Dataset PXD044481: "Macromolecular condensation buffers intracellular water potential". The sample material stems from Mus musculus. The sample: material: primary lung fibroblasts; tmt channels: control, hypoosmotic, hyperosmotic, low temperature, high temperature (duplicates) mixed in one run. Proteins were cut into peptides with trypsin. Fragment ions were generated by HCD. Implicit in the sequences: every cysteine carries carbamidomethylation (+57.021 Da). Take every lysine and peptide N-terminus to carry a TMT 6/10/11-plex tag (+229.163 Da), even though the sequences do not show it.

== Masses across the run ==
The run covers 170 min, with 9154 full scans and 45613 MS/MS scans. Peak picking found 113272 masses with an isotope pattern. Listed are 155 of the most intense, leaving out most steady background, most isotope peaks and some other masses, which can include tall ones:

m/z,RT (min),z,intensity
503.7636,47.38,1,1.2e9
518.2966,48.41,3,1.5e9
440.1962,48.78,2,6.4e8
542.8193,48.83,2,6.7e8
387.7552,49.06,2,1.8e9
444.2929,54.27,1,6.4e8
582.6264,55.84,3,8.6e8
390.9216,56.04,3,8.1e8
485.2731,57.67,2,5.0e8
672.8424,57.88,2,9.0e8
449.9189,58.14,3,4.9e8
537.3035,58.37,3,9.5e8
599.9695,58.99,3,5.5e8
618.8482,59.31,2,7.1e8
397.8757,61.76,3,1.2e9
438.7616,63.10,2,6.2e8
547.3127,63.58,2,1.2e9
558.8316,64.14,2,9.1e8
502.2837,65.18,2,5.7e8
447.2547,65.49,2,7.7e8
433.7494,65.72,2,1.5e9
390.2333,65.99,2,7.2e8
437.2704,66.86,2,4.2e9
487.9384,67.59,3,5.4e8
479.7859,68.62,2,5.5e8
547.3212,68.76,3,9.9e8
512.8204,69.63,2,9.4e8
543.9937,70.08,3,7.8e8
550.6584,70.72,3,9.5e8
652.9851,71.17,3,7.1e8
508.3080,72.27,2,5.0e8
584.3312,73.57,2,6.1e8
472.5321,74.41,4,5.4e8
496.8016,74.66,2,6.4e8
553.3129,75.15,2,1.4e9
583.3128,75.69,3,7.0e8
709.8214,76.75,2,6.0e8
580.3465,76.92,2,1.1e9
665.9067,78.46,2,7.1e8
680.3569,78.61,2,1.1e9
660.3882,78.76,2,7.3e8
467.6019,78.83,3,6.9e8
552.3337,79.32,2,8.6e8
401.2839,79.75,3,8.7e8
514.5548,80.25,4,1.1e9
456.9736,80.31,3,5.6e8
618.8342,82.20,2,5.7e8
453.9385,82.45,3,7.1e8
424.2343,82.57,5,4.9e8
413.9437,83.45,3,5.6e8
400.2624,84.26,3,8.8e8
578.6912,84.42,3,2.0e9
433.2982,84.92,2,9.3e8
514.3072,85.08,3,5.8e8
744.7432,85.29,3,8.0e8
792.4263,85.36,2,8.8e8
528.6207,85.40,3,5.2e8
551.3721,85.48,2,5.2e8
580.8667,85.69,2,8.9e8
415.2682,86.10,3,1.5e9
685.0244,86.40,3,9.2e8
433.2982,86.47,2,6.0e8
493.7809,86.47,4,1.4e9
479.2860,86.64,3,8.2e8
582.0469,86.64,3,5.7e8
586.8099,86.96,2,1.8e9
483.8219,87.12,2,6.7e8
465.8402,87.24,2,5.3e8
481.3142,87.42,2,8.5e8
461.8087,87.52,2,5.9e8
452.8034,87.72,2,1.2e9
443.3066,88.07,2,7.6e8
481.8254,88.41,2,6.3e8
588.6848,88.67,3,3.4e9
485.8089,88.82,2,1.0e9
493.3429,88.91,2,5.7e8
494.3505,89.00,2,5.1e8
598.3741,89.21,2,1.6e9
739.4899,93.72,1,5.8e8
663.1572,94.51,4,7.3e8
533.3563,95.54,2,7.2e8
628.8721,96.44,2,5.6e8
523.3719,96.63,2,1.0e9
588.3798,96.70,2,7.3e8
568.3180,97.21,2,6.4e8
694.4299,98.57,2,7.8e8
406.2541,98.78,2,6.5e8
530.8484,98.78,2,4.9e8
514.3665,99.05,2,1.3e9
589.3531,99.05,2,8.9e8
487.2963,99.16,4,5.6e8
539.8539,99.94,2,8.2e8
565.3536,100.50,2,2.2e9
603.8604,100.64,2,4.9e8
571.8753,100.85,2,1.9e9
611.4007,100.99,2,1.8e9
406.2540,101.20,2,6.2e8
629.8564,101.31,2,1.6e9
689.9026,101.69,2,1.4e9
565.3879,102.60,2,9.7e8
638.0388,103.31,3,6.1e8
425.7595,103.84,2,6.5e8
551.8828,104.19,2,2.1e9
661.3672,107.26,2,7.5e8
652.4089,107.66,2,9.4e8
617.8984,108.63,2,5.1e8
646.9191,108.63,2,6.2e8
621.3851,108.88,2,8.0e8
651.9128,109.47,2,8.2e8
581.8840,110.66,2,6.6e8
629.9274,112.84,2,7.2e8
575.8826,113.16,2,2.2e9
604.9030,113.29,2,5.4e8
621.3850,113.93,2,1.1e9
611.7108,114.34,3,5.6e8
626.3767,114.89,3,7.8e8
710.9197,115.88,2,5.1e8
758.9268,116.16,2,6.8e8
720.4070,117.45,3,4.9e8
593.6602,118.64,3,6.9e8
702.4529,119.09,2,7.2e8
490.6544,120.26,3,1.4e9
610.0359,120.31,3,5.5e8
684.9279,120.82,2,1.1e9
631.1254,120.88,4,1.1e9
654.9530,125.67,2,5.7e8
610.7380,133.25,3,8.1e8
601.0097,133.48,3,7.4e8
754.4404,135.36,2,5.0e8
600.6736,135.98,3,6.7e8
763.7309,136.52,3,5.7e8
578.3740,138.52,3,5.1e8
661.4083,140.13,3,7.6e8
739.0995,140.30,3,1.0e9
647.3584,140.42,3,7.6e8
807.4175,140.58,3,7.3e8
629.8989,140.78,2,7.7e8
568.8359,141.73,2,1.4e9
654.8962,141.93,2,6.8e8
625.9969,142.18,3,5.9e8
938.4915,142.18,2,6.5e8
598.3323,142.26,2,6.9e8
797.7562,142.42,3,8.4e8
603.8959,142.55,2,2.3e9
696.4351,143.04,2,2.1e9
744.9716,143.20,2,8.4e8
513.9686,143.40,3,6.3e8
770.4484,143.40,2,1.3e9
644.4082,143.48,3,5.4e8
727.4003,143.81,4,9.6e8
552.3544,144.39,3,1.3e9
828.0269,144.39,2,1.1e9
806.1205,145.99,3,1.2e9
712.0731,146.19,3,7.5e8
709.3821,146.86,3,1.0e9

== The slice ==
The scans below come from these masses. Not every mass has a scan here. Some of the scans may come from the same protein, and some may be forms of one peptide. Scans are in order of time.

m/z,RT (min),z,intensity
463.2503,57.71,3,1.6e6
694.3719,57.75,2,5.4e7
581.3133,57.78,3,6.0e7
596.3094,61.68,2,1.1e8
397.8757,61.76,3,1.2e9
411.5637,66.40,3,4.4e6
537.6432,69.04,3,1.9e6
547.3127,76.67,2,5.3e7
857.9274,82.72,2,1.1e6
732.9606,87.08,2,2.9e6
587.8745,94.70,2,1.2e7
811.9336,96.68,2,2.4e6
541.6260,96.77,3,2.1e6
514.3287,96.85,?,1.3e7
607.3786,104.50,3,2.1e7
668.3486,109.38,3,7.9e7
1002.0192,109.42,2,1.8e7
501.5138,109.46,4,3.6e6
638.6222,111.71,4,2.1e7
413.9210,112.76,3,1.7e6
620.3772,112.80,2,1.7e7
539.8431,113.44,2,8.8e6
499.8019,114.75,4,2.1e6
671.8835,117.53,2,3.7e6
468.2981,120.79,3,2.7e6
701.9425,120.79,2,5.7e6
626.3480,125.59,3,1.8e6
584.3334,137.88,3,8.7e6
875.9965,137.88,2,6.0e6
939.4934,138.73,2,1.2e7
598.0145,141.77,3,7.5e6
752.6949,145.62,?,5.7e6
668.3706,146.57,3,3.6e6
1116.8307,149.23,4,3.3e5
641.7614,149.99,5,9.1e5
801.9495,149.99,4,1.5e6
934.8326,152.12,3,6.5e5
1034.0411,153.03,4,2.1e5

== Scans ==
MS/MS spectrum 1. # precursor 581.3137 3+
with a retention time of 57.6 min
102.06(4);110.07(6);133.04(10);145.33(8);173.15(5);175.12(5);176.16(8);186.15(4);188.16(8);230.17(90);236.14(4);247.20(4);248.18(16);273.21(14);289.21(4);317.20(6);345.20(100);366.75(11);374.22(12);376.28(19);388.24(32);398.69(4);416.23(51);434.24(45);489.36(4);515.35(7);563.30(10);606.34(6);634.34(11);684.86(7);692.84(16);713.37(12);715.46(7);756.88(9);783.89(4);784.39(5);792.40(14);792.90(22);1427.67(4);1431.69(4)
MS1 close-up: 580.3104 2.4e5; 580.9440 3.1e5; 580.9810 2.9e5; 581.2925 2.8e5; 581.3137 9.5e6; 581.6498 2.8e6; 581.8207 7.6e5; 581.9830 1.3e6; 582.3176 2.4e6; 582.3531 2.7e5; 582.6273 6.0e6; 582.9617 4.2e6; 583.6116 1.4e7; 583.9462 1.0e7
Candidate: SGPYCSESIRK [0.99]
Annotated peaks: 376.28: y1; 366.75: y4^2; 684.86: y9^2; 713.37: y10^2; 317.20: b1; 374.22: b2; 634.34: b4; 515.35: y2-NH3; 715.46: y4-NH3; 289.21: a1; 606.34: a4; 102.06: immonium E; 133.04: immonium C(cam); 230.17: tag ion

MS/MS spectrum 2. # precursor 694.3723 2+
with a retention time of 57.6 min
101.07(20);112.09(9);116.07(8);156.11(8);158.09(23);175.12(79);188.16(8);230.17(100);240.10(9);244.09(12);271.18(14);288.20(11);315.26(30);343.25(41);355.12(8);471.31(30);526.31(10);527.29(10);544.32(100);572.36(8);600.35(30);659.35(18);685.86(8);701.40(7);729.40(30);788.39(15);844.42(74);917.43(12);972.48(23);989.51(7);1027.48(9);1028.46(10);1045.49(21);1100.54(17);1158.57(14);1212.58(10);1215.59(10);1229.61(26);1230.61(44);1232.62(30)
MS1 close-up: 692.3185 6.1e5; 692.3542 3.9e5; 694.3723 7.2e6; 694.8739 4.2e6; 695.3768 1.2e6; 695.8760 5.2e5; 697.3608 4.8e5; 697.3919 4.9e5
Candidate: LQEEDQQLR [0.99]
Annotated peaks: 175.12: y1; 288.20: y2; 544.32: y4; 659.35: y5; 788.39: y6; 917.43: y7; 1045.49: y8; 343.25: b1; 471.31: b2; 600.35: b3; 729.40: b4; 844.42: b5; 972.48: b6; 1100.54: b7; 158.09: y1-NH3; 271.18: y2-NH3; 526.31: y4-H2O; 527.29: y4-NH3; 1027.48: y8-H2O; 1028.46: y8-NH3; 315.26: a1; 572.36: a3; 701.40: a4; 685.86: precursor-NH3^2; 244.09: int(DQ); 101.07: immonium Q; 112.09: immonium R-NH3; 230.17: tag ion

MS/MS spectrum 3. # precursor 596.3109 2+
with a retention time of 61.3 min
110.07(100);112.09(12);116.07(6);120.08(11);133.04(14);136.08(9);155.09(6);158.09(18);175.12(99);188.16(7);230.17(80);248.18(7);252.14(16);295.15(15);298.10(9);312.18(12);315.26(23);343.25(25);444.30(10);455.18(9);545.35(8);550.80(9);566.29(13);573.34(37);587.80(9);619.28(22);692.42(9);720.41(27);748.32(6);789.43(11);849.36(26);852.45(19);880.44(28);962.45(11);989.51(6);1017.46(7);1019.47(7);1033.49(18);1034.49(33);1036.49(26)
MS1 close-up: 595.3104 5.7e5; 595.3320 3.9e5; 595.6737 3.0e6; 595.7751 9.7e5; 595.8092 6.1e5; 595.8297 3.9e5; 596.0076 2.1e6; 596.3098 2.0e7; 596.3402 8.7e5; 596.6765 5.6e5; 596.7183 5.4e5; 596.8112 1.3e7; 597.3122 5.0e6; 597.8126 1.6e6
Candidate: ITEFCHR [0.99]
Annotated peaks: 175.12: y1; 312.18: y2; 619.28: y4; 748.32: y5; 849.36: y6; 343.25: b1; 444.30: b2; 573.34: b3; 720.41: b4; 880.44: b5; 158.09: y1-NH3; 295.15: y2-NH3; 455.18: y3-NH3; 315.26: a1; 545.35: a3; 692.42: a4; 852.45: a5; 587.80: precursor-NH3^2; 298.10: int(CH); 110.07: immonium H; 112.09: immonium R-NH3; 120.08: immonium F; 133.04: immonium C(cam); 230.17: tag ion

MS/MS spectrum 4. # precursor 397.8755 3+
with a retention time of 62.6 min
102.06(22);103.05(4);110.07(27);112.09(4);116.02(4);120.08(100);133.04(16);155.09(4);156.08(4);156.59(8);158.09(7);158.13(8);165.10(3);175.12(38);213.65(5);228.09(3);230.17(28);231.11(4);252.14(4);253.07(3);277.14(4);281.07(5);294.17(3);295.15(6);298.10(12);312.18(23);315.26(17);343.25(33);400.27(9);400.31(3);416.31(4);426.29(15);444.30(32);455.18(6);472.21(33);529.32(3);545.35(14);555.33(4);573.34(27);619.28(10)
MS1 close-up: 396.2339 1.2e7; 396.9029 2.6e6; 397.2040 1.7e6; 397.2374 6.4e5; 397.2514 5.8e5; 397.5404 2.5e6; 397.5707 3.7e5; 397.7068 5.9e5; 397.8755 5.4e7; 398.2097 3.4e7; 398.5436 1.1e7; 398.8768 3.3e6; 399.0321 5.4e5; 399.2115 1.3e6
The same neutral mass as scan 3, at another charge. The peaks in common include scan 3's b1, b2, b3, y1, y2 and y4.
Candidate: ITEFCHR [0.99]
Annotated peaks: 175.12: y1; 312.18: y2; 156.59: y2^2; 472.21: y3; 619.28: y4; 343.25: b1; 444.30: b2; 573.34: b3; 158.09: y1-NH3; 294.17: y2-H2O; 295.15: y2-NH3; 455.18: y3-NH3; 228.09: y3-NH3^2; 426.29: b2-H2O; 555.33: b3-H2O; 315.26: a1; 416.31: a2; 545.35: a3; 298.10: int(CH); 102.06: immonium E; 110.07: immonium H; 112.09: immonium R-NH3; 120.08: immonium F; 133.04: immonium C(cam); 230.17: tag ion

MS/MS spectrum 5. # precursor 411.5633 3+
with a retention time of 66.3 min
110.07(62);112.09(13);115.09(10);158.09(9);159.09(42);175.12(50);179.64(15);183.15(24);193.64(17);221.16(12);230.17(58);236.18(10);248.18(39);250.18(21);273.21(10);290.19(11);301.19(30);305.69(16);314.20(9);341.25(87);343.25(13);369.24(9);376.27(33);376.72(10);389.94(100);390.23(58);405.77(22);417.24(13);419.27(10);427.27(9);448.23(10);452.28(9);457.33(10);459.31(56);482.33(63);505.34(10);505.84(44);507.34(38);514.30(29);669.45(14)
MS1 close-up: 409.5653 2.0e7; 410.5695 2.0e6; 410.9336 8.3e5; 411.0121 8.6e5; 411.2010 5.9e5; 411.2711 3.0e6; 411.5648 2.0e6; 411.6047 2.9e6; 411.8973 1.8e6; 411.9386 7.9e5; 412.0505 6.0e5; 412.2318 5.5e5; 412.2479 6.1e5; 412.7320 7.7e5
Candidate: RM[Oxidation]WPLER [0.90]
Annotated peaks: 175.12: y1; 417.24: y3; 514.30: y4; 193.64: b1^2; 158.09: y1-NH3; 390.23: precursor-CH4SO^3; 112.09: immonium R-NH3; 159.09: immonium W; 230.17: tag ion

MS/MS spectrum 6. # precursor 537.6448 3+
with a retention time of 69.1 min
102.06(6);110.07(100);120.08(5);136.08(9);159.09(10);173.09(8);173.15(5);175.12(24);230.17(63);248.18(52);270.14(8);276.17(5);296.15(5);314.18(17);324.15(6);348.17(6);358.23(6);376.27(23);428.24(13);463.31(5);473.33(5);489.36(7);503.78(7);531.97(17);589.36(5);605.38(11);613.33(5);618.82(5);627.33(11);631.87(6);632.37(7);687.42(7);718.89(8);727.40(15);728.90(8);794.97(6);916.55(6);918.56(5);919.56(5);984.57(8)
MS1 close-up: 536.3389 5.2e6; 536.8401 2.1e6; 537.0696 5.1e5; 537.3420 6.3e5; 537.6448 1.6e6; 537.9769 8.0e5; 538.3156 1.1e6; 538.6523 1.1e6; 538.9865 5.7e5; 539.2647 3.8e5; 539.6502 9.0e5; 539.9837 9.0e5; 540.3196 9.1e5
Candidate: no confident match

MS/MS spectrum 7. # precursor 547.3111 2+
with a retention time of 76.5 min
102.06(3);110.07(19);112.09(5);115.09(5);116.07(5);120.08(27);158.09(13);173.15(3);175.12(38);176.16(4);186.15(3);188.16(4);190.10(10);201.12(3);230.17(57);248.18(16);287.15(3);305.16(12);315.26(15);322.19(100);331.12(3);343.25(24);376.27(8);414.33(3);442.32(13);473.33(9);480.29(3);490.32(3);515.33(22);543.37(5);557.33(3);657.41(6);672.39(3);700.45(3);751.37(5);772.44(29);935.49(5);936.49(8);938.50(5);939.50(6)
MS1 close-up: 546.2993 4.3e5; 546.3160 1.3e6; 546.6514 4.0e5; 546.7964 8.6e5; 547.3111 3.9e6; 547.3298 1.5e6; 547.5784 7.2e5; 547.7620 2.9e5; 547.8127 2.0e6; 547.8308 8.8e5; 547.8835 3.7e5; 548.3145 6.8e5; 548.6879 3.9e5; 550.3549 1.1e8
Candidate: IVTNDFR [0.99]
Annotated peaks: 175.12: y1; 322.19: y2; 751.37: y6; 343.25: b1; 442.32: b2; 543.37: b3; 657.41: b4; 772.44: b5; 158.09: y1-NH3; 305.16: y2-NH3; 315.26: a1; 414.33: a2; 201.12: int(VT); 331.12: int(TND); 112.09: immonium R-NH3; 120.08: immonium F; 230.17: tag ion

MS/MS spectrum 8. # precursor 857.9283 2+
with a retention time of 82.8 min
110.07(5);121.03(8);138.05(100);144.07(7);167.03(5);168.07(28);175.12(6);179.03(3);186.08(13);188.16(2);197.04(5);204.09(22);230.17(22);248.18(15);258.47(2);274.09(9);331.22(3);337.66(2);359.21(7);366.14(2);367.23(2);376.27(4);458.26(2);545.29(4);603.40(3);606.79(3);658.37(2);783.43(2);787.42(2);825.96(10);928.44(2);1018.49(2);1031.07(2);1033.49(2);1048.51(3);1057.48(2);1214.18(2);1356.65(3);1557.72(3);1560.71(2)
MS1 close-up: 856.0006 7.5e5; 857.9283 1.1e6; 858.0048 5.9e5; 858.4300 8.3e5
Candidate: EWIECAHGIGGTR [0.90]
Annotated peaks: 175.12: y1; 928.44: y9; 1057.48: y10; 1356.65: y12; 359.21: b1; 545.29: b2; 658.37: b3; 787.42: b4; 1018.49: b6; 606.79: b8^2; 331.22: a1; 110.07: immonium H; 230.17: tag ion

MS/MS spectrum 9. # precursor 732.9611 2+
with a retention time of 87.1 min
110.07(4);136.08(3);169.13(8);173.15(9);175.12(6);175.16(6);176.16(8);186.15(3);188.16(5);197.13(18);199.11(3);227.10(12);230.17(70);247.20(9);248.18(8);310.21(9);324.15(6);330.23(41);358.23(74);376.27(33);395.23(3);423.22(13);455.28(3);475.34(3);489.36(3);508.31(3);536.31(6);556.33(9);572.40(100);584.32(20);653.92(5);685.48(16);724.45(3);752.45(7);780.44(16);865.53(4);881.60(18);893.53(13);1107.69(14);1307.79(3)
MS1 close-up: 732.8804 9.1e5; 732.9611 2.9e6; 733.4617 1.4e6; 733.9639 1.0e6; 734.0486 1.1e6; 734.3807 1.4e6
Candidate: QPEPVIPVK [0.99]
Annotated peaks: 376.27: y1; 475.34: y2; 572.40: y3; 685.48: y4; 881.60: y6; 1107.69: y8; 358.23: b1; 455.28: b2; 584.32: b3; 780.44: b5; 893.53: b6; 330.23: a1; 556.33: a3; 752.45: a5; 865.53: a6; 724.45: precursor-NH3^2; 169.13: int(PV-CO); 197.13: int(PV); 199.11: int(PE-CO); 227.10: int(PE); 310.21: int(PVI); 324.15: int(PEP); 423.22: int(PEPV); 536.31: int(PEPVI); 230.17: tag ion

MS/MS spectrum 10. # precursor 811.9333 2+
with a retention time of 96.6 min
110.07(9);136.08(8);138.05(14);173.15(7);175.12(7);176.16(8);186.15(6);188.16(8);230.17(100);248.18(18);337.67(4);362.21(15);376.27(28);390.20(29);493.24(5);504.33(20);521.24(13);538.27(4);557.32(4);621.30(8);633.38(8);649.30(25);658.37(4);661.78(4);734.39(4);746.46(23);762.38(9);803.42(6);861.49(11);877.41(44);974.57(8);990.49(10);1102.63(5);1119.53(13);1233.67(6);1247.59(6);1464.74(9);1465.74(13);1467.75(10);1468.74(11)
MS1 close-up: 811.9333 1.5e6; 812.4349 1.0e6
Candidate: CMQLDLEQK [0.99]
Annotated peaks: 376.27: y1; 504.33: y2; 633.38: y3; 746.46: y4; 861.49: y5; 974.57: y6; 1102.63: y7; 1233.67: y8; 390.20: b1; 521.24: b2; 649.30: b3; 762.38: b4; 877.41: b5; 990.49: b6; 1119.53: b7; 1247.59: b8; 362.21: a1; 493.24: a2; 621.30: a3; 734.39: a4; 803.42: precursor-NH3^2; 230.17: tag ion

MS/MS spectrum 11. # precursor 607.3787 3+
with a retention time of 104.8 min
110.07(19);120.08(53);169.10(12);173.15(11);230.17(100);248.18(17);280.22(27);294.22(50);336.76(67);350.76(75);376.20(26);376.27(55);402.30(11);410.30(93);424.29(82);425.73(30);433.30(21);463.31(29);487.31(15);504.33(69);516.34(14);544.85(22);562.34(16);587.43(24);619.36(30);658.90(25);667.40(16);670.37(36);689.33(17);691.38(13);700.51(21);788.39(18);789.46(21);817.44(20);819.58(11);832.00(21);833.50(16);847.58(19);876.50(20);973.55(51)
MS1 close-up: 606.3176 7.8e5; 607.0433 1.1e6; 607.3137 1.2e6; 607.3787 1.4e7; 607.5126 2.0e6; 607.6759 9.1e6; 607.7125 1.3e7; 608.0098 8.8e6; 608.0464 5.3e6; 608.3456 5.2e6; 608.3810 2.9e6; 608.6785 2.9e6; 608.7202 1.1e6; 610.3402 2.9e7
Candidate: KLFPSGLDQK [0.99]
Annotated peaks: 376.27: y1; 504.33: y2; 619.36: y3; 789.46: y5; 876.50: y6; 973.55: y7; 587.43: b1; 294.22: b1^2; 700.51: b2; 350.76: b2^2; 847.58: b3; 424.29: b3^2; 516.34: b5^2; 544.85: b6^2; 658.90: b8^2; 487.31: y2-NH3; 819.58: a3; 120.08: immonium F; 230.17: tag ion

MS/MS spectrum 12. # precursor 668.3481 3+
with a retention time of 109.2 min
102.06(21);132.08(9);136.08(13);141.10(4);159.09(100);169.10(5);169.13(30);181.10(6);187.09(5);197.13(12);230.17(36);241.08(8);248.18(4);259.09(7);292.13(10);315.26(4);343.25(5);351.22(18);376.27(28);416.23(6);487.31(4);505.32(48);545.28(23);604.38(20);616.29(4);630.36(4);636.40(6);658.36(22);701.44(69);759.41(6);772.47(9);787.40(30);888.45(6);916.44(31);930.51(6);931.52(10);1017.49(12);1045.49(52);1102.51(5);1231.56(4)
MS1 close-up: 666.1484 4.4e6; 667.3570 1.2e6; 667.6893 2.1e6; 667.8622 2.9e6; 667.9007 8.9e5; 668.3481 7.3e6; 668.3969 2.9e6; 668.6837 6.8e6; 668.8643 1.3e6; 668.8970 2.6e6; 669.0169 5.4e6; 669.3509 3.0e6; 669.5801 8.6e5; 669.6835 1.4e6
Candidate: GEELEEEWAPVEK [0.99]
Annotated peaks: 376.27: y1; 505.32: y2; 604.38: y3; 701.44: y4; 351.22: y4^2; 772.47: y5; 416.23: b2; 545.28: b3; 658.36: b4; 787.40: b5; 916.44: b6; 1045.49: b7; 1231.56: b8; 487.31: y2-H2O; 630.36: a4; 759.41: a5; 888.45: a6; 1017.49: a7; 141.10: int(AP-CO); 169.10: int(AP); 169.13: int(PV-CO); 197.13: int(PV); 241.08: int(EE-H2O); 259.09: int(EE); 102.06: immonium E; 159.09: immonium W; 230.17: tag ion

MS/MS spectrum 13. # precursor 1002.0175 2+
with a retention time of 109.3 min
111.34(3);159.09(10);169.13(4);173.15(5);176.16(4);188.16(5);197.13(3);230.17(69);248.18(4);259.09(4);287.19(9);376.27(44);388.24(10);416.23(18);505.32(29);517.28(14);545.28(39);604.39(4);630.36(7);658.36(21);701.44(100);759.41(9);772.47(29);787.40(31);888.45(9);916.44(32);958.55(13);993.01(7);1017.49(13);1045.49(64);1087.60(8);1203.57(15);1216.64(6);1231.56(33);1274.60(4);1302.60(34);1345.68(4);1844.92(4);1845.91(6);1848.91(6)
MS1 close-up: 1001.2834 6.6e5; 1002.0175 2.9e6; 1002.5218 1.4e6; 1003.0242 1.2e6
The same neutral mass as scan 12, at another charge and at about the same time. The peaks in common include scan 12's b6, b7, b8, y1, y2, y3, y4 and y5.
Candidate: GEELEEEWAPVEK [0.99]
Annotated peaks: 376.27: y1; 505.32: y2; 604.39: y3; 701.44: y4; 772.47: y5; 958.55: y6; 1087.60: y7; 1216.64: y8; 1345.68: y9; 287.19: b1; 416.23: b2; 545.28: b3; 658.36: b4; 787.40: b5; 916.44: b6; 1045.49: b7; 1231.56: b8; 1302.60: b9; 388.24: a2; 517.28: a3; 630.36: a4; 759.41: a5; 888.45: a6; 1017.49: a7; 1203.57: a8; 1274.60: a9; 993.01: precursor-H2O^2; 169.13: int(PV-CO); 197.13: int(PV); 259.09: int(EE); 159.09: immonium W; 230.17: tag ion

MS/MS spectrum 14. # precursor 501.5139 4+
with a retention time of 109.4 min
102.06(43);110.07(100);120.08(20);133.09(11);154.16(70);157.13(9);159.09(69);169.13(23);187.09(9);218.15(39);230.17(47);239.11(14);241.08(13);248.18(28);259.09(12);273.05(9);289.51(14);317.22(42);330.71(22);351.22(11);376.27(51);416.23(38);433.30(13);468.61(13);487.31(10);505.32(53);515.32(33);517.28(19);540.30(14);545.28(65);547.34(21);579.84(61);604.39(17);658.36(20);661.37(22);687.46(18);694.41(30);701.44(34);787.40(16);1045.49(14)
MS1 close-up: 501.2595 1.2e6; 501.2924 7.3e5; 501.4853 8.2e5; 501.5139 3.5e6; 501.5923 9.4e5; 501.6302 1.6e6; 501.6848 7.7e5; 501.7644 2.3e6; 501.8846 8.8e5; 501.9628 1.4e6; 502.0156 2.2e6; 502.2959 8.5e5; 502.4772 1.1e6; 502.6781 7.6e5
The same neutral mass as scan 12, in a different charge state and at about the same time. Shared peaks include that scan's b4, b5, b7, y1, y2, y3, y4 and y4^2.
Candidate: GEELEEEWAPVEK [0.99]
Annotated peaks: 376.27: y1; 505.32: y2; 604.39: y3; 701.44: y4; 351.22: y4^2; 416.23: b2; 545.28: b3; 658.36: b4; 787.40: b5; 1045.49: b7; 487.31: y2-H2O; 517.28: a3; 102.06: immonium E; 159.09: immonium W; 230.17: tag ion

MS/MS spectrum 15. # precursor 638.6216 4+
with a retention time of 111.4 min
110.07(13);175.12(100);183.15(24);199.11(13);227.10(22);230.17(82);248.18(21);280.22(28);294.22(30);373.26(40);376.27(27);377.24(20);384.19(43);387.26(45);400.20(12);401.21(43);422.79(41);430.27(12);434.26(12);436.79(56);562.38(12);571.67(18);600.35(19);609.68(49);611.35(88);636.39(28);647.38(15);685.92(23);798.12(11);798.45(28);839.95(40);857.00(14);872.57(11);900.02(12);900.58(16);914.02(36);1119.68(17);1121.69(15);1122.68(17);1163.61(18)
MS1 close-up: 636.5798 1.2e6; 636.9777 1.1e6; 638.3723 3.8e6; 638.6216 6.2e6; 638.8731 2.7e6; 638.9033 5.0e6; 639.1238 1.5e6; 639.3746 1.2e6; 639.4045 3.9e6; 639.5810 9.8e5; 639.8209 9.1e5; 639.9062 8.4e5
Candidate: KWVPYRVPNNNLPIPER picked at isotope +1 [0.99]
Annotated peaks: 175.12: y1; 401.21: y3; 611.35: y5; 1163.61: y10; 839.95: y14^2; 294.22: b1^2; 387.26: b2^2; 872.57: b3; 436.79: b3^2; 430.27: b6^3; 857.00: b10^2; 571.67: b10^3; 914.02: b11^2; 609.68: b11^3; 647.38: b12^3; 384.19: y3-NH3; 636.39: b6-NH3^2; 685.92: b7-NH3^2; 199.11: int(PE-CO); 227.10: int(PE); 230.17: tag ion

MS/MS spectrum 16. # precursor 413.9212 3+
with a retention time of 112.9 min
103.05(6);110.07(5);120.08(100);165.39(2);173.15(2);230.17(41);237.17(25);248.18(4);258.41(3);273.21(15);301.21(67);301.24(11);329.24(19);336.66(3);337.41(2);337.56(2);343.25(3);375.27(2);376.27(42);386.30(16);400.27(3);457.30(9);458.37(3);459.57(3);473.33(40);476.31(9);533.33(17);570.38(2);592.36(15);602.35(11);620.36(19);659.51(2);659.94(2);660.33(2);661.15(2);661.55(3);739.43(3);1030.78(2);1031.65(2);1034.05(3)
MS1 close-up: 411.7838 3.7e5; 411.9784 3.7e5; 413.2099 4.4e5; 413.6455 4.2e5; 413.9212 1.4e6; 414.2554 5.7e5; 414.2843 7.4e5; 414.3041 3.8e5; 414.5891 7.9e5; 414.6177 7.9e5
Candidate: VFGSFPK [0.98]
Annotated peaks: 376.27: y1; 473.33: y2; 237.17: y2^2; 329.24: b1; 476.31: b2; 533.33: b3; 620.36: b4; 602.35: b4-H2O; 301.24: a1; 592.36: a4; 120.08: immonium F; 230.17: tag ion

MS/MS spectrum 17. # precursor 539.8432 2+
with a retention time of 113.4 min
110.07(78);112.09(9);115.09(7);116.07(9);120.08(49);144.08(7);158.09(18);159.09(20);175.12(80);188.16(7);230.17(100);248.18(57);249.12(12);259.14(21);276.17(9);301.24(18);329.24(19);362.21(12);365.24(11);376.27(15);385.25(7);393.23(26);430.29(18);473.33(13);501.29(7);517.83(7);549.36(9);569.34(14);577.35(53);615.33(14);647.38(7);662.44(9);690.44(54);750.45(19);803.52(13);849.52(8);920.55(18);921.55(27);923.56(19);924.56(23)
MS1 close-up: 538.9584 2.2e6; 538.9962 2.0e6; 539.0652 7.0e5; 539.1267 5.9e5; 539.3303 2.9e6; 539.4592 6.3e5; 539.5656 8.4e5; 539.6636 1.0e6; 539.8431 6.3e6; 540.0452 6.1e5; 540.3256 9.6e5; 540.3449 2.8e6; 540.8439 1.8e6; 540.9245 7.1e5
Candidate: VTFLITR [0.99]
Annotated peaks: 175.12: y1; 276.17: y2; 750.45: y6; 329.24: b1; 430.29: b2; 577.35: b3; 690.44: b4; 803.52: b5; 158.09: y1-NH3; 259.14: y2-NH3; 301.24: a1; 549.36: a3; 662.44: a4; 249.12: int(TF); 362.21: int(TFL); 112.09: immonium R-NH3; 120.08: immonium F; 230.17: tag ion

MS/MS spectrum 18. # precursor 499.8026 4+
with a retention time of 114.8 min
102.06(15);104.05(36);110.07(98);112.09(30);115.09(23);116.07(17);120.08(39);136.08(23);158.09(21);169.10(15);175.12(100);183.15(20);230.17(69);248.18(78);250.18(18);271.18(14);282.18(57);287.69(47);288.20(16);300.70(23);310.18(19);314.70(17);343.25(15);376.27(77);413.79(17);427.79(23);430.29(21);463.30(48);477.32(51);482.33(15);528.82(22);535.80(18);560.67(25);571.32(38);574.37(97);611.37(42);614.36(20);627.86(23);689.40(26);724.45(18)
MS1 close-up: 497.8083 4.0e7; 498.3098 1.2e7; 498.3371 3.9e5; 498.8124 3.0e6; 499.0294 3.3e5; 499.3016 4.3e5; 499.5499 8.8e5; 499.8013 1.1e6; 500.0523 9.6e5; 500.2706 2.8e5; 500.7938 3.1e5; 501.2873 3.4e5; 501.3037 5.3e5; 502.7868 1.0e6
Candidate: IREILAMNGNRPILR picked at isotope +1 [0.99]
Annotated peaks: 175.12: y1; 288.20: y2; 535.80: y9^2; 571.32: y10^2; 627.86: y11^2; 343.25: b1; 250.18: b2^2; 314.70: b3^2; 427.79: b5^2; 463.30: b6^2; 528.82: b7^2; 614.36: b9^2; 158.09: y1-NH3; 271.18: y2-NH3; 482.33: b2-NH3; 611.37: b3-NH3; 724.45: b4-NH3; 102.06: immonium E; 104.05: immonium M; 112.09: immonium R-NH3; 230.17: tag ion

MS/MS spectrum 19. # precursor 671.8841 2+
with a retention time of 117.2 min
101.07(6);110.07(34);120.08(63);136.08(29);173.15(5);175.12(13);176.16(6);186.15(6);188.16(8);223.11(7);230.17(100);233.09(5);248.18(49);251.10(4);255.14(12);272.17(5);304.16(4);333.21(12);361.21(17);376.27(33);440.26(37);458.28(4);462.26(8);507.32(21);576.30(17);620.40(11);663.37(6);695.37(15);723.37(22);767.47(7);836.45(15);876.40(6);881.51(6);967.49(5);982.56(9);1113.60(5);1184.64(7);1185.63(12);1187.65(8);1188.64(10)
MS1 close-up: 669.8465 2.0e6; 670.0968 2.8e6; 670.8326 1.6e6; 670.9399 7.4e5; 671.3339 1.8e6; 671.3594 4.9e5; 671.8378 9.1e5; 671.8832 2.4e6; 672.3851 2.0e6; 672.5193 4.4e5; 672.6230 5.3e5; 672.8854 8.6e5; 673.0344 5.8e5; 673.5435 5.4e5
Candidate: MTNFIMK [0.99]
Annotated peaks: 376.27: y1; 507.32: y2; 620.40: y3; 767.47: y4; 881.51: y5; 982.56: y6; 361.21: b1; 462.26: b2; 576.30: b3; 723.37: b4; 836.45: b5; 967.49: b6; 333.21: a1; 695.37: a4; 663.37: precursor-NH3^2; 120.08: immonium F; 230.17: tag ion

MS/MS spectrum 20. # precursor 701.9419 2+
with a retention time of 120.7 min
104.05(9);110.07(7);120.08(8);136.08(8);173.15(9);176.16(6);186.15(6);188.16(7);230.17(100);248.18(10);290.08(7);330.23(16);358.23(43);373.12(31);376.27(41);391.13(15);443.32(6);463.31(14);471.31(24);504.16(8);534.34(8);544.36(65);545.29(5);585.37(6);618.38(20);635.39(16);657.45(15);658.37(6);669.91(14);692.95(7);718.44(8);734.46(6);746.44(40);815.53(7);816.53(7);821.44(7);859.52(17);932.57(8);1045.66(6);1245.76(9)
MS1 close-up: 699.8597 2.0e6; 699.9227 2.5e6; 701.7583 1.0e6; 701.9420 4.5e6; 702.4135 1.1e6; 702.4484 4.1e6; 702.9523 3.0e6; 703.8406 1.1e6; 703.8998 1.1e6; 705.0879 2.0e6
Candidate: QLFQLPAK [0.99]
Annotated peaks: 376.27: y1; 544.36: y3; 657.45: y4; 932.57: y6; 1045.66: y7; 358.23: b1; 471.31: b2; 618.38: b3; 746.44: b4; 859.52: b5; 330.23: a1; 443.32: a2; 718.44: a4; 120.08: immonium F; 230.17: tag ion

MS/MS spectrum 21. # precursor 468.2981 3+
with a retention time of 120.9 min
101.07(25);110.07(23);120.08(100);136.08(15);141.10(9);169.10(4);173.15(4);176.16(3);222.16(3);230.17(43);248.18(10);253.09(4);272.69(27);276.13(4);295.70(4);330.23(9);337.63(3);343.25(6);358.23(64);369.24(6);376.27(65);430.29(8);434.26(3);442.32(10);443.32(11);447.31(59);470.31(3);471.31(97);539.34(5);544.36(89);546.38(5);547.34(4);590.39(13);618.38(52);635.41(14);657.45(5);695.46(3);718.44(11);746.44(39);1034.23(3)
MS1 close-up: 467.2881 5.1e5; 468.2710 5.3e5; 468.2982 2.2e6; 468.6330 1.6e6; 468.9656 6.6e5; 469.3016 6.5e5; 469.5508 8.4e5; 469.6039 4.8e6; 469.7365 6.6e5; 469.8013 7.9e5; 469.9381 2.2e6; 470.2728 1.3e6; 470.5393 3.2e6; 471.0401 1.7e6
The same neutral mass as scan 20, in a different charge state and at about the same time. Recurring here: scan 20's b1, b2, b3, b4, y1, y3 and y4.
Candidate: QLFQLPAK [0.99]
Annotated peaks: 376.27: y1; 447.31: y2; 544.36: y3; 272.69: y3^2; 657.45: y4; 358.23: b1; 471.31: b2; 618.38: b3; 746.44: b4; 430.29: y2-NH3; 330.23: a1; 443.32: a2; 590.39: a3; 718.44: a4; 141.10: int(PA-CO); 169.10: int(PA); 276.13: int(FQ); 101.07: immonium Q; 120.08: immonium F; 230.17: tag ion

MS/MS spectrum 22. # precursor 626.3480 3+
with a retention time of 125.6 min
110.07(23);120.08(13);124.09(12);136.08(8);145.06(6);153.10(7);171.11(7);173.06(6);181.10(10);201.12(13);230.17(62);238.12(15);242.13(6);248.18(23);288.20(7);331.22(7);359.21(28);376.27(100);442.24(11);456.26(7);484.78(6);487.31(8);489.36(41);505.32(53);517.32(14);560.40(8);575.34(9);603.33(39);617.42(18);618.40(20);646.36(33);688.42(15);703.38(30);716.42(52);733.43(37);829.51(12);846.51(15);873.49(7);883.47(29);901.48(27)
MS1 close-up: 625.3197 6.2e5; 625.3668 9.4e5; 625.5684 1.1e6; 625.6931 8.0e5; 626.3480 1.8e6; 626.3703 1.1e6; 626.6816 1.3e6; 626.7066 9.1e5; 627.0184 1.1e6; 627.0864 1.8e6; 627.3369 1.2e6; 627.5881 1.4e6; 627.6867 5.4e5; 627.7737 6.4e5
Candidate: EPFLLSGGDDGALK [0.99]
Annotated peaks: 376.27: y1; 489.36: y2; 560.40: y3; 617.42: y4; 359.21: b1; 456.26: b2; 603.33: b3; 716.42: b4; 829.51: b5; 331.22: a1; 575.34: a3; 688.42: a4; 120.08: immonium F; 230.17: tag ion

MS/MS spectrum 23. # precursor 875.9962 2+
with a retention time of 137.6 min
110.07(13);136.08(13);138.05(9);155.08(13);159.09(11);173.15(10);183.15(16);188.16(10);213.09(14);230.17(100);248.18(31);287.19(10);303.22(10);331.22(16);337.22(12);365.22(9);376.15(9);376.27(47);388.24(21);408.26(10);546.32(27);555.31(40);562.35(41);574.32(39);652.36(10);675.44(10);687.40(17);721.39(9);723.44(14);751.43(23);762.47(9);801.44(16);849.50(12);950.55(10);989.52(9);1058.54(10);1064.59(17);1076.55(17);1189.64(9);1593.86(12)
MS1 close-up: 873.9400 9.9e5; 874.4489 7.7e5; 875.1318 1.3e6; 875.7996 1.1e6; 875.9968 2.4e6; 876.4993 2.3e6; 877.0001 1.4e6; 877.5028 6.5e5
Candidate: TGWINTSSIWK [0.99]
Annotated peaks: 376.27: y1; 562.35: y2; 675.44: y3; 762.47: y4; 849.50: y5; 950.55: y6; 1064.59: y7; 331.22: b1; 388.24: b2; 574.32: b3; 687.40: b4; 801.44: b5; 989.52: b7; 1076.55: b8; 1189.64: b9; 1058.54: b8-H2O; 303.22: a1; 546.32: a3; 159.09: immonium W; 230.17: tag ion

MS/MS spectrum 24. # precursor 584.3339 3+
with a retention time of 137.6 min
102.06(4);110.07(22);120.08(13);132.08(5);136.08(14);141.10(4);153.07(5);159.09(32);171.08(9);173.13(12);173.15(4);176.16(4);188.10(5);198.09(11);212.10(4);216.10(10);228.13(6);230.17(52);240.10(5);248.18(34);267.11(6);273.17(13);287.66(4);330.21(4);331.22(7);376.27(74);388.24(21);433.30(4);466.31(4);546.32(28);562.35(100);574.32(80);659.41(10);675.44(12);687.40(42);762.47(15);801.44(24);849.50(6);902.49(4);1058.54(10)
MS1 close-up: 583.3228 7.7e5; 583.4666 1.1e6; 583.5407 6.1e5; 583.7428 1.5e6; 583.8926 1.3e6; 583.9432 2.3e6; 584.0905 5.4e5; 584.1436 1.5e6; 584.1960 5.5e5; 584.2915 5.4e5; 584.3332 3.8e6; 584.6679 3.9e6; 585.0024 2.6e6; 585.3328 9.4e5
The same neutral mass as scan 23, in a different charge state and at about the same time. Recurring here: that scan's b3, b4, b5, y1, y2, y3, y4 and y5.
Candidate: TGWINTSSIWK [0.99]
Annotated peaks: 376.27: y1; 562.35: y2; 675.44: y3; 762.47: y4; 849.50: y5; 331.22: b1; 388.24: b2; 574.32: b3; 687.40: b4; 801.44: b5; 902.49: b6; 273.17: y2-NH3^2; 1058.54: b8-H2O; 546.32: a3; 659.41: a4; 188.10: int(NT-CO); 198.09: int(NT-H2O); 216.10: int(NT); 228.13: int(IN); 159.09: immonium W; 230.17: tag ion

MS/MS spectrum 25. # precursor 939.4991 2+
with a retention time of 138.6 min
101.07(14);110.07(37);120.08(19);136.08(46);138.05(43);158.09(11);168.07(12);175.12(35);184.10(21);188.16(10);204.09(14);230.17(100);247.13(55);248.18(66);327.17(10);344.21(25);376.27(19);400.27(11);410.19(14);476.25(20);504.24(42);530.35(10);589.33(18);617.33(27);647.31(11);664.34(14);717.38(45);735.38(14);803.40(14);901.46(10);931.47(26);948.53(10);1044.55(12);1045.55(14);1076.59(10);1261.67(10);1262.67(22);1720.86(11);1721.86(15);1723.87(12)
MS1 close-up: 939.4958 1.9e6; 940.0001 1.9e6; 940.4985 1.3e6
Candidate: NCIWQLVAPTQYR [0.99]
Annotated peaks: 175.12: y1; 664.34: y5; 735.38: y6; 1261.67: y10; 344.21: b1; 504.24: b2; 617.33: b3; 803.40: b4; 931.47: b5; 1044.55: b6; 158.09: y1-NH3; 647.31: y5-NH3; 476.25: a2; 589.33: a3; 327.17: int(PTQ); 101.07: immonium Q; 136.08: immonium Y; 230.17: tag ion; 1045.55: b6+i

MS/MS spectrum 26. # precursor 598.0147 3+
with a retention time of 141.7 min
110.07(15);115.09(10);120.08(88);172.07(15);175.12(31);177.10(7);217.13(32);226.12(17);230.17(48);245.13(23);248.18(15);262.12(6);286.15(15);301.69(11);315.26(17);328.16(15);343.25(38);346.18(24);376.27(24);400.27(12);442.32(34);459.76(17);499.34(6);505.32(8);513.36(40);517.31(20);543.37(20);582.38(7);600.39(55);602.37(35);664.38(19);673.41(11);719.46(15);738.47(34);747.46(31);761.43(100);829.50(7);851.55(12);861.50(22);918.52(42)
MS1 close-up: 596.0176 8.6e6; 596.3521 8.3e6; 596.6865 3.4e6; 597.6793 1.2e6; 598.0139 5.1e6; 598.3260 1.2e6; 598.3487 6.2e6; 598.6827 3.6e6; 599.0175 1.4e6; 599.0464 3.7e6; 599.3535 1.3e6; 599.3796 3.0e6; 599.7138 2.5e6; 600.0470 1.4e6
Candidate: IVTGFNGIPFTIQR [0.99]
Annotated peaks: 175.12: y1; 517.31: y4; 664.38: y5; 761.43: y6; 343.25: b1; 442.32: b2; 543.37: b3; 600.39: b4; 747.46: b5; 861.50: b6; 918.52: b7; 286.15: y2-NH3; 582.38: b4-H2O; 315.26: a1; 719.46: a5; 172.07: int(NG); 217.13: int(PF-CO); 245.13: int(PF); 262.12: int(FN); 328.16: int(PFT-H2O); 346.18: int(PFT); 120.08: immonium F; 230.17: tag ion
Probable co-eluting peptide: GLIPQLIGVAPEK, charge 3, m/z 598.38; its peaks: 376.27: y1; 400.27: b2; 505.32: y2; 513.36: b3; 602.37: y3; 673.41: y4; 738.47: b5; 829.50: y6; 851.55: b6

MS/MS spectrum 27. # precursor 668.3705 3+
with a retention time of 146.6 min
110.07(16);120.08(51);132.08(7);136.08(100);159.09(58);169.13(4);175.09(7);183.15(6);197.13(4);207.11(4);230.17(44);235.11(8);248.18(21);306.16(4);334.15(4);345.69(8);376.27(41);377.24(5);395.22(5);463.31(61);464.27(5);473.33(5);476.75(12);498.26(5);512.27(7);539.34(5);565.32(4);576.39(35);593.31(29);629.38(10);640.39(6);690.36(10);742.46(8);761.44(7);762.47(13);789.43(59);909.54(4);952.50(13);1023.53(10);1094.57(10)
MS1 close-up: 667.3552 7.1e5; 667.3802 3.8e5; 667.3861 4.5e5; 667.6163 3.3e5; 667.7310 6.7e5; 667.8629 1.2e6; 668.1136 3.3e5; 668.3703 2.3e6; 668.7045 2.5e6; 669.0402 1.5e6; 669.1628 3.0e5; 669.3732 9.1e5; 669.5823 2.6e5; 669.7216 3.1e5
Candidate: FSEPVYAAFWLSK [0.99]
Annotated peaks: 376.27: y1; 463.31: y2; 576.39: y3; 762.47: y4; 909.54: y5; 377.24: b1; 464.27: b2; 593.31: b3; 690.36: b4; 789.43: b5; 952.50: b6; 1023.53: b7; 1094.57: b8; 565.32: a3; 761.44: a5; 169.13: int(PV-CO); 197.13: int(PV); 207.11: int(YA-CO); 235.11: int(YA); 306.16: int(FW-CO); 334.15: int(FW); 120.08: immonium F; 136.08: immonium Y; 159.09: immonium W; 230.17: tag ion

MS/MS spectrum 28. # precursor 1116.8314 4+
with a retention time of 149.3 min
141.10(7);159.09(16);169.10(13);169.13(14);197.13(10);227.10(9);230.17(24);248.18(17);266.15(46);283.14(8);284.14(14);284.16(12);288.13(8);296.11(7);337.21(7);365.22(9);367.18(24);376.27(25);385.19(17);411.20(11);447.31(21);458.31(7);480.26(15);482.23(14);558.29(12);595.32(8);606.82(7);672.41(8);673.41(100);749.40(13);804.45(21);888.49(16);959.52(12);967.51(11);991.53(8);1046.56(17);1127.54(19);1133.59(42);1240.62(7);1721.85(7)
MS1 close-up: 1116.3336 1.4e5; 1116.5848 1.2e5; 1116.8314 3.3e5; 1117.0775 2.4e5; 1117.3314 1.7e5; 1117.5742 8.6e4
Candidate: LESLTDASSPVSVLVWTTQPWTIPANQAICYMPEAK picked at isotope +2 [0.85]; or something unlisted [0.15]
Annotated peaks: 376.27: y1; 447.31: y2; 673.41: y4; 337.21: y4^2; 804.45: y5; 967.51: y6; 1127.54: y7; 1240.62: y8; 1721.85: y13; 672.41: b4; 888.49: b6; 959.52: b7; 1046.56: b8; 1133.59: b9; 141.10: int(PA-CO); 169.10: int(PA); 169.13: int(PV-CO); 197.13: int(PV); 227.10: int(PE); 266.15: int(SPV-H2O); 283.14: int(PAN); 284.14: int(PW); 284.16: int(SPV); 288.13: int(WT); 367.18: int(PWT-H2O); 385.19: int(PWT); 411.20: int(PANQ); 482.23: int(PANQA); 595.32: int(PWTIP); 159.09: immonium W; 230.17: tag ion

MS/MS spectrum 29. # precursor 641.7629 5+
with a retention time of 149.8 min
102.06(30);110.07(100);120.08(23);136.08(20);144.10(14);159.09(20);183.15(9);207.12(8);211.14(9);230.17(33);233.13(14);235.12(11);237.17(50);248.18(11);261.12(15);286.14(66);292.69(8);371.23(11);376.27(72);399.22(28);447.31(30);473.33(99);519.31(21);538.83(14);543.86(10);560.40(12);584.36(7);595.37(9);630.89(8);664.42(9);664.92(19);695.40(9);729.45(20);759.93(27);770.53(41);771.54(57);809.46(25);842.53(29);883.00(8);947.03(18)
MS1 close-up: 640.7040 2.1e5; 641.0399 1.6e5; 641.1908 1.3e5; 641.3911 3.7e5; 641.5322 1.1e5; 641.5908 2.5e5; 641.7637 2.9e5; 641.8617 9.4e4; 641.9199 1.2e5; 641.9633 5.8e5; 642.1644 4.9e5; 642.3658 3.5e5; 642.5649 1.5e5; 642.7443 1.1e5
Candidate: AFAPILPHLAEEVFQHIPYVTEPK [0.99]
Annotated peaks: 376.27: y1; 473.33: y2; 237.17: y2^2; 519.31: b3; 729.45: b5; 842.53: b6; 538.83: b8^2; 595.37: b9^2; 630.89: b10^2; 695.40: b11^2; 759.93: b12^2; 809.46: b13^2; 883.00: b14^2; 947.03: b15^2; 584.36: y3-H2O; 183.15: int(PI-CO); 207.12: int(PH-CO); 211.14: int(PI); 233.13: int(PY-CO); 235.12: int(PH); 261.12: int(PY); 102.06: immonium E; 110.07: immonium H; 120.08: immonium F; 136.08: immonium Y; 230.17: tag ion

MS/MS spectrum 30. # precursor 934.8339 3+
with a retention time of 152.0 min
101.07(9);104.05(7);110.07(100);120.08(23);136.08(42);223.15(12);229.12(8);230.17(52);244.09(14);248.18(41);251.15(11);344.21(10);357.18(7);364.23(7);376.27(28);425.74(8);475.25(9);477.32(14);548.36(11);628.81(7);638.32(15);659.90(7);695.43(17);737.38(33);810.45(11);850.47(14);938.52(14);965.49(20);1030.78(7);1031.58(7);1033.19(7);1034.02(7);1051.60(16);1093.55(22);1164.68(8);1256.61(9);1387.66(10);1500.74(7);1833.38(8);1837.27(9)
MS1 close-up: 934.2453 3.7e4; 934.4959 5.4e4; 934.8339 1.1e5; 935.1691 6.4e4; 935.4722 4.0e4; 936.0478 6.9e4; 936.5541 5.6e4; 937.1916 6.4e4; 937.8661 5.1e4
Candidate: NMYVIDQYMLHLIQDFATK picked at isotope +1 [0.99]
Annotated peaks: 376.27: y1; 477.32: y2; 548.36: y3; 695.43: y4; 810.45: y5; 938.52: y6; 1051.60: y7; 1164.68: y8; 344.21: b1; 475.25: b2; 638.32: b3; 737.38: b4; 850.47: b5; 965.49: b6; 1093.55: b7; 1256.61: b8; 1387.66: b9; 1500.74: b10; 223.15: int(LH-CO); 229.12: int(ID); 244.09: int(DQ); 251.15: int(LH); 357.18: int(IDQ); 364.23: int(LHL); 101.07: immonium Q; 104.05: immonium M; 110.07: immonium H; 120.08: immonium F; 136.08: immonium Y; 230.17: tag ion

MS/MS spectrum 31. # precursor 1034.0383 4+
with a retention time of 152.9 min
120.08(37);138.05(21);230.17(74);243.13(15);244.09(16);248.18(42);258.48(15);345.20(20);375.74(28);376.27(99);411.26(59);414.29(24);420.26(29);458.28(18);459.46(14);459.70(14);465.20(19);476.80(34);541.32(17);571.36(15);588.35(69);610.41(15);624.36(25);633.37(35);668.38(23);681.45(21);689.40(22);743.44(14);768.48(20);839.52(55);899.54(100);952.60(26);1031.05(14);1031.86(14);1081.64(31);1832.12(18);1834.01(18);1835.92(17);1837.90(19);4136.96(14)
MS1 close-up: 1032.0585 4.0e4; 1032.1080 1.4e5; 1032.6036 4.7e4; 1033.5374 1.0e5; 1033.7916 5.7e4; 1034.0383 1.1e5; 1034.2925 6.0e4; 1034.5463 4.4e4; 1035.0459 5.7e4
Candidate: IAPVASALETTFDVVAAFSGVDLEGGTCSHPLTPDK picked at isotope +2 [0.90]
Annotated peaks: 376.27: y1; 588.35: y3; 689.40: y4; 899.54: y6; 414.29: b2; 610.41: b4; 681.45: b5; 768.48: b6; 839.52: b7; 952.60: b8; 1081.64: b9; 1837.90: y15-H2O; 243.13: int(LE); 244.09: int(EGG); 465.20: int(TTFD); 120.08: immonium F; 230.17: tag ion

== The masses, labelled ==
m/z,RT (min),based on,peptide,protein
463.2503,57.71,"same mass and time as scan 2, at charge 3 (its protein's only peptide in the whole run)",LQEEDQQLR,Grb10 (rests on one peptide)
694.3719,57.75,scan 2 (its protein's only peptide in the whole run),LQEEDQQLR,Grb10 (rests on one peptide)
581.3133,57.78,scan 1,SGPYCSESIRK,Prcp
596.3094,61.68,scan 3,ITEFCHR,P4hb
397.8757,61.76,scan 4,ITEFCHR,P4hb
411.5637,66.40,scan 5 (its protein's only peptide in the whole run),RM[Oxidation]WPLER,Ndufb6 (rests on one peptide)
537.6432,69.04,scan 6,no label,-
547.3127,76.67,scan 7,IVTNDFR,Prcp
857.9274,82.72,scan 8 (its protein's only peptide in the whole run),EWIECAHGIGGTR,Ndufs5 (rests on one peptide)
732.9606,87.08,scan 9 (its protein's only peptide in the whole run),QPEPVIPVK,Dhx38 (rests on one peptide)
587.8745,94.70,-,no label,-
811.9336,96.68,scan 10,CMQLDLEQK,Trim16
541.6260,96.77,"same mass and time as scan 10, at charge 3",CMQLDLEQK,Trim16
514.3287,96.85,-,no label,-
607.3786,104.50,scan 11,KLFPSGLDQK,Calr
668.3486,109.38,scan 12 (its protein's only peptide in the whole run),GEELEEEWAPVEK,Aebp1 (rests on one peptide)
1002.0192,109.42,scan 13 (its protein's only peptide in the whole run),GEELEEEWAPVEK,Aebp1 (rests on one peptide)
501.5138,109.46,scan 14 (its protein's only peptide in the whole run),GEELEEEWAPVEK,Aebp1 (rests on one peptide)
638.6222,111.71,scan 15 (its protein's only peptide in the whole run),KWVPYRVPNNNLPIPER picked at isotope +1,Aebp1 (rests on one peptide)
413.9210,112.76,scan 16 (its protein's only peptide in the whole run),VFGSFPK,Gpc3 (rests on one peptide)
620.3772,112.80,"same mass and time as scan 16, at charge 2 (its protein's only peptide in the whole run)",VFGSFPK,Gpc3 (rests on one peptide)
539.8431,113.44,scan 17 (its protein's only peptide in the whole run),VTFLITR,Rtl8b (rests on one peptide)
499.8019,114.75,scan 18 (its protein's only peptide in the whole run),IREILAMNGNRPILR picked at isotope +1,Aebp1 (rests on one peptide)
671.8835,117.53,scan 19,MTNFIMK,Tut7 (or a close relative)
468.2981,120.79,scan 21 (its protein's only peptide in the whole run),QLFQLPAK,Morf4l2 (rests on one peptide)
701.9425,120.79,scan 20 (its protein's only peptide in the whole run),QLFQLPAK,Morf4l2 (rests on one peptide)
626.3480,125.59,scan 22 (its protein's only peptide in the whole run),EPFLLSGGDDGALK,Grwd1 (rests on one peptide)
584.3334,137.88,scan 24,TGWINTSSIWK,Iars2
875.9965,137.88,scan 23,TGWINTSSIWK,Iars2
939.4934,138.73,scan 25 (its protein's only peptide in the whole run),NCIWQLVAPTQYR,Bmp1 (rests on one peptide)
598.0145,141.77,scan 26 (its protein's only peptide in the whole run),IVTGFNGIPFTIQR,Ppp4r2 (rests on one peptide)
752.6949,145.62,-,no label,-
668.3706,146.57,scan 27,FSEPVYAAFWLSK,Trim16
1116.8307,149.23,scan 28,LESLTDASSPVSVLVWTTQPWTIPANQAICYMPEAK picked at isotope +2,Iars2
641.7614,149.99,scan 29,AFAPILPHLAEEVFQHIPYVTEPK,Iars2
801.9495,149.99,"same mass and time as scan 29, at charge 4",AFAPILPHLAEEVFQHIPYVTEPK,Iars2
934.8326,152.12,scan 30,NMYVIDQYMLHLIQDFATK picked at isotope +1,Iars2
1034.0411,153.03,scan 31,IAPVASALETTFDVVAAFSGVDLEGGTCSHPLTPDK picked at isotope +2,Iars2

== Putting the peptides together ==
- Scans 1 and 7: 2 peptides of Lysosomal Pro-X carboxypeptidase (Prcp, Q7TMR0). These scans cover residues 219-225 and 227-237 of its 491 residues.
- Scans 10 and 27: 2 peptides of Tripartite motif-containing protein 16 (Trim16, Q99PP9). These scans cover residues 170-178 and 518-530 of its 556 residues.
- Scans 12, 13, 14, 15 and 18: 3 peptides of Adipocyte enhancer-binding protein 1 (Aebp1, Q640N1). These scans cover residues 361-373, 707-723 and 981-995 of its 1128 residues.
- Scans 23, 24, 28, 29, 30 and 31: 5 peptides of Isoleucine--tRNA ligase, mitochondrial (Iars2, Q8BIJ6). These scans cover residues 282-317, 337-372, 751-769, 833-856 and 861-871 of its 1012 residues.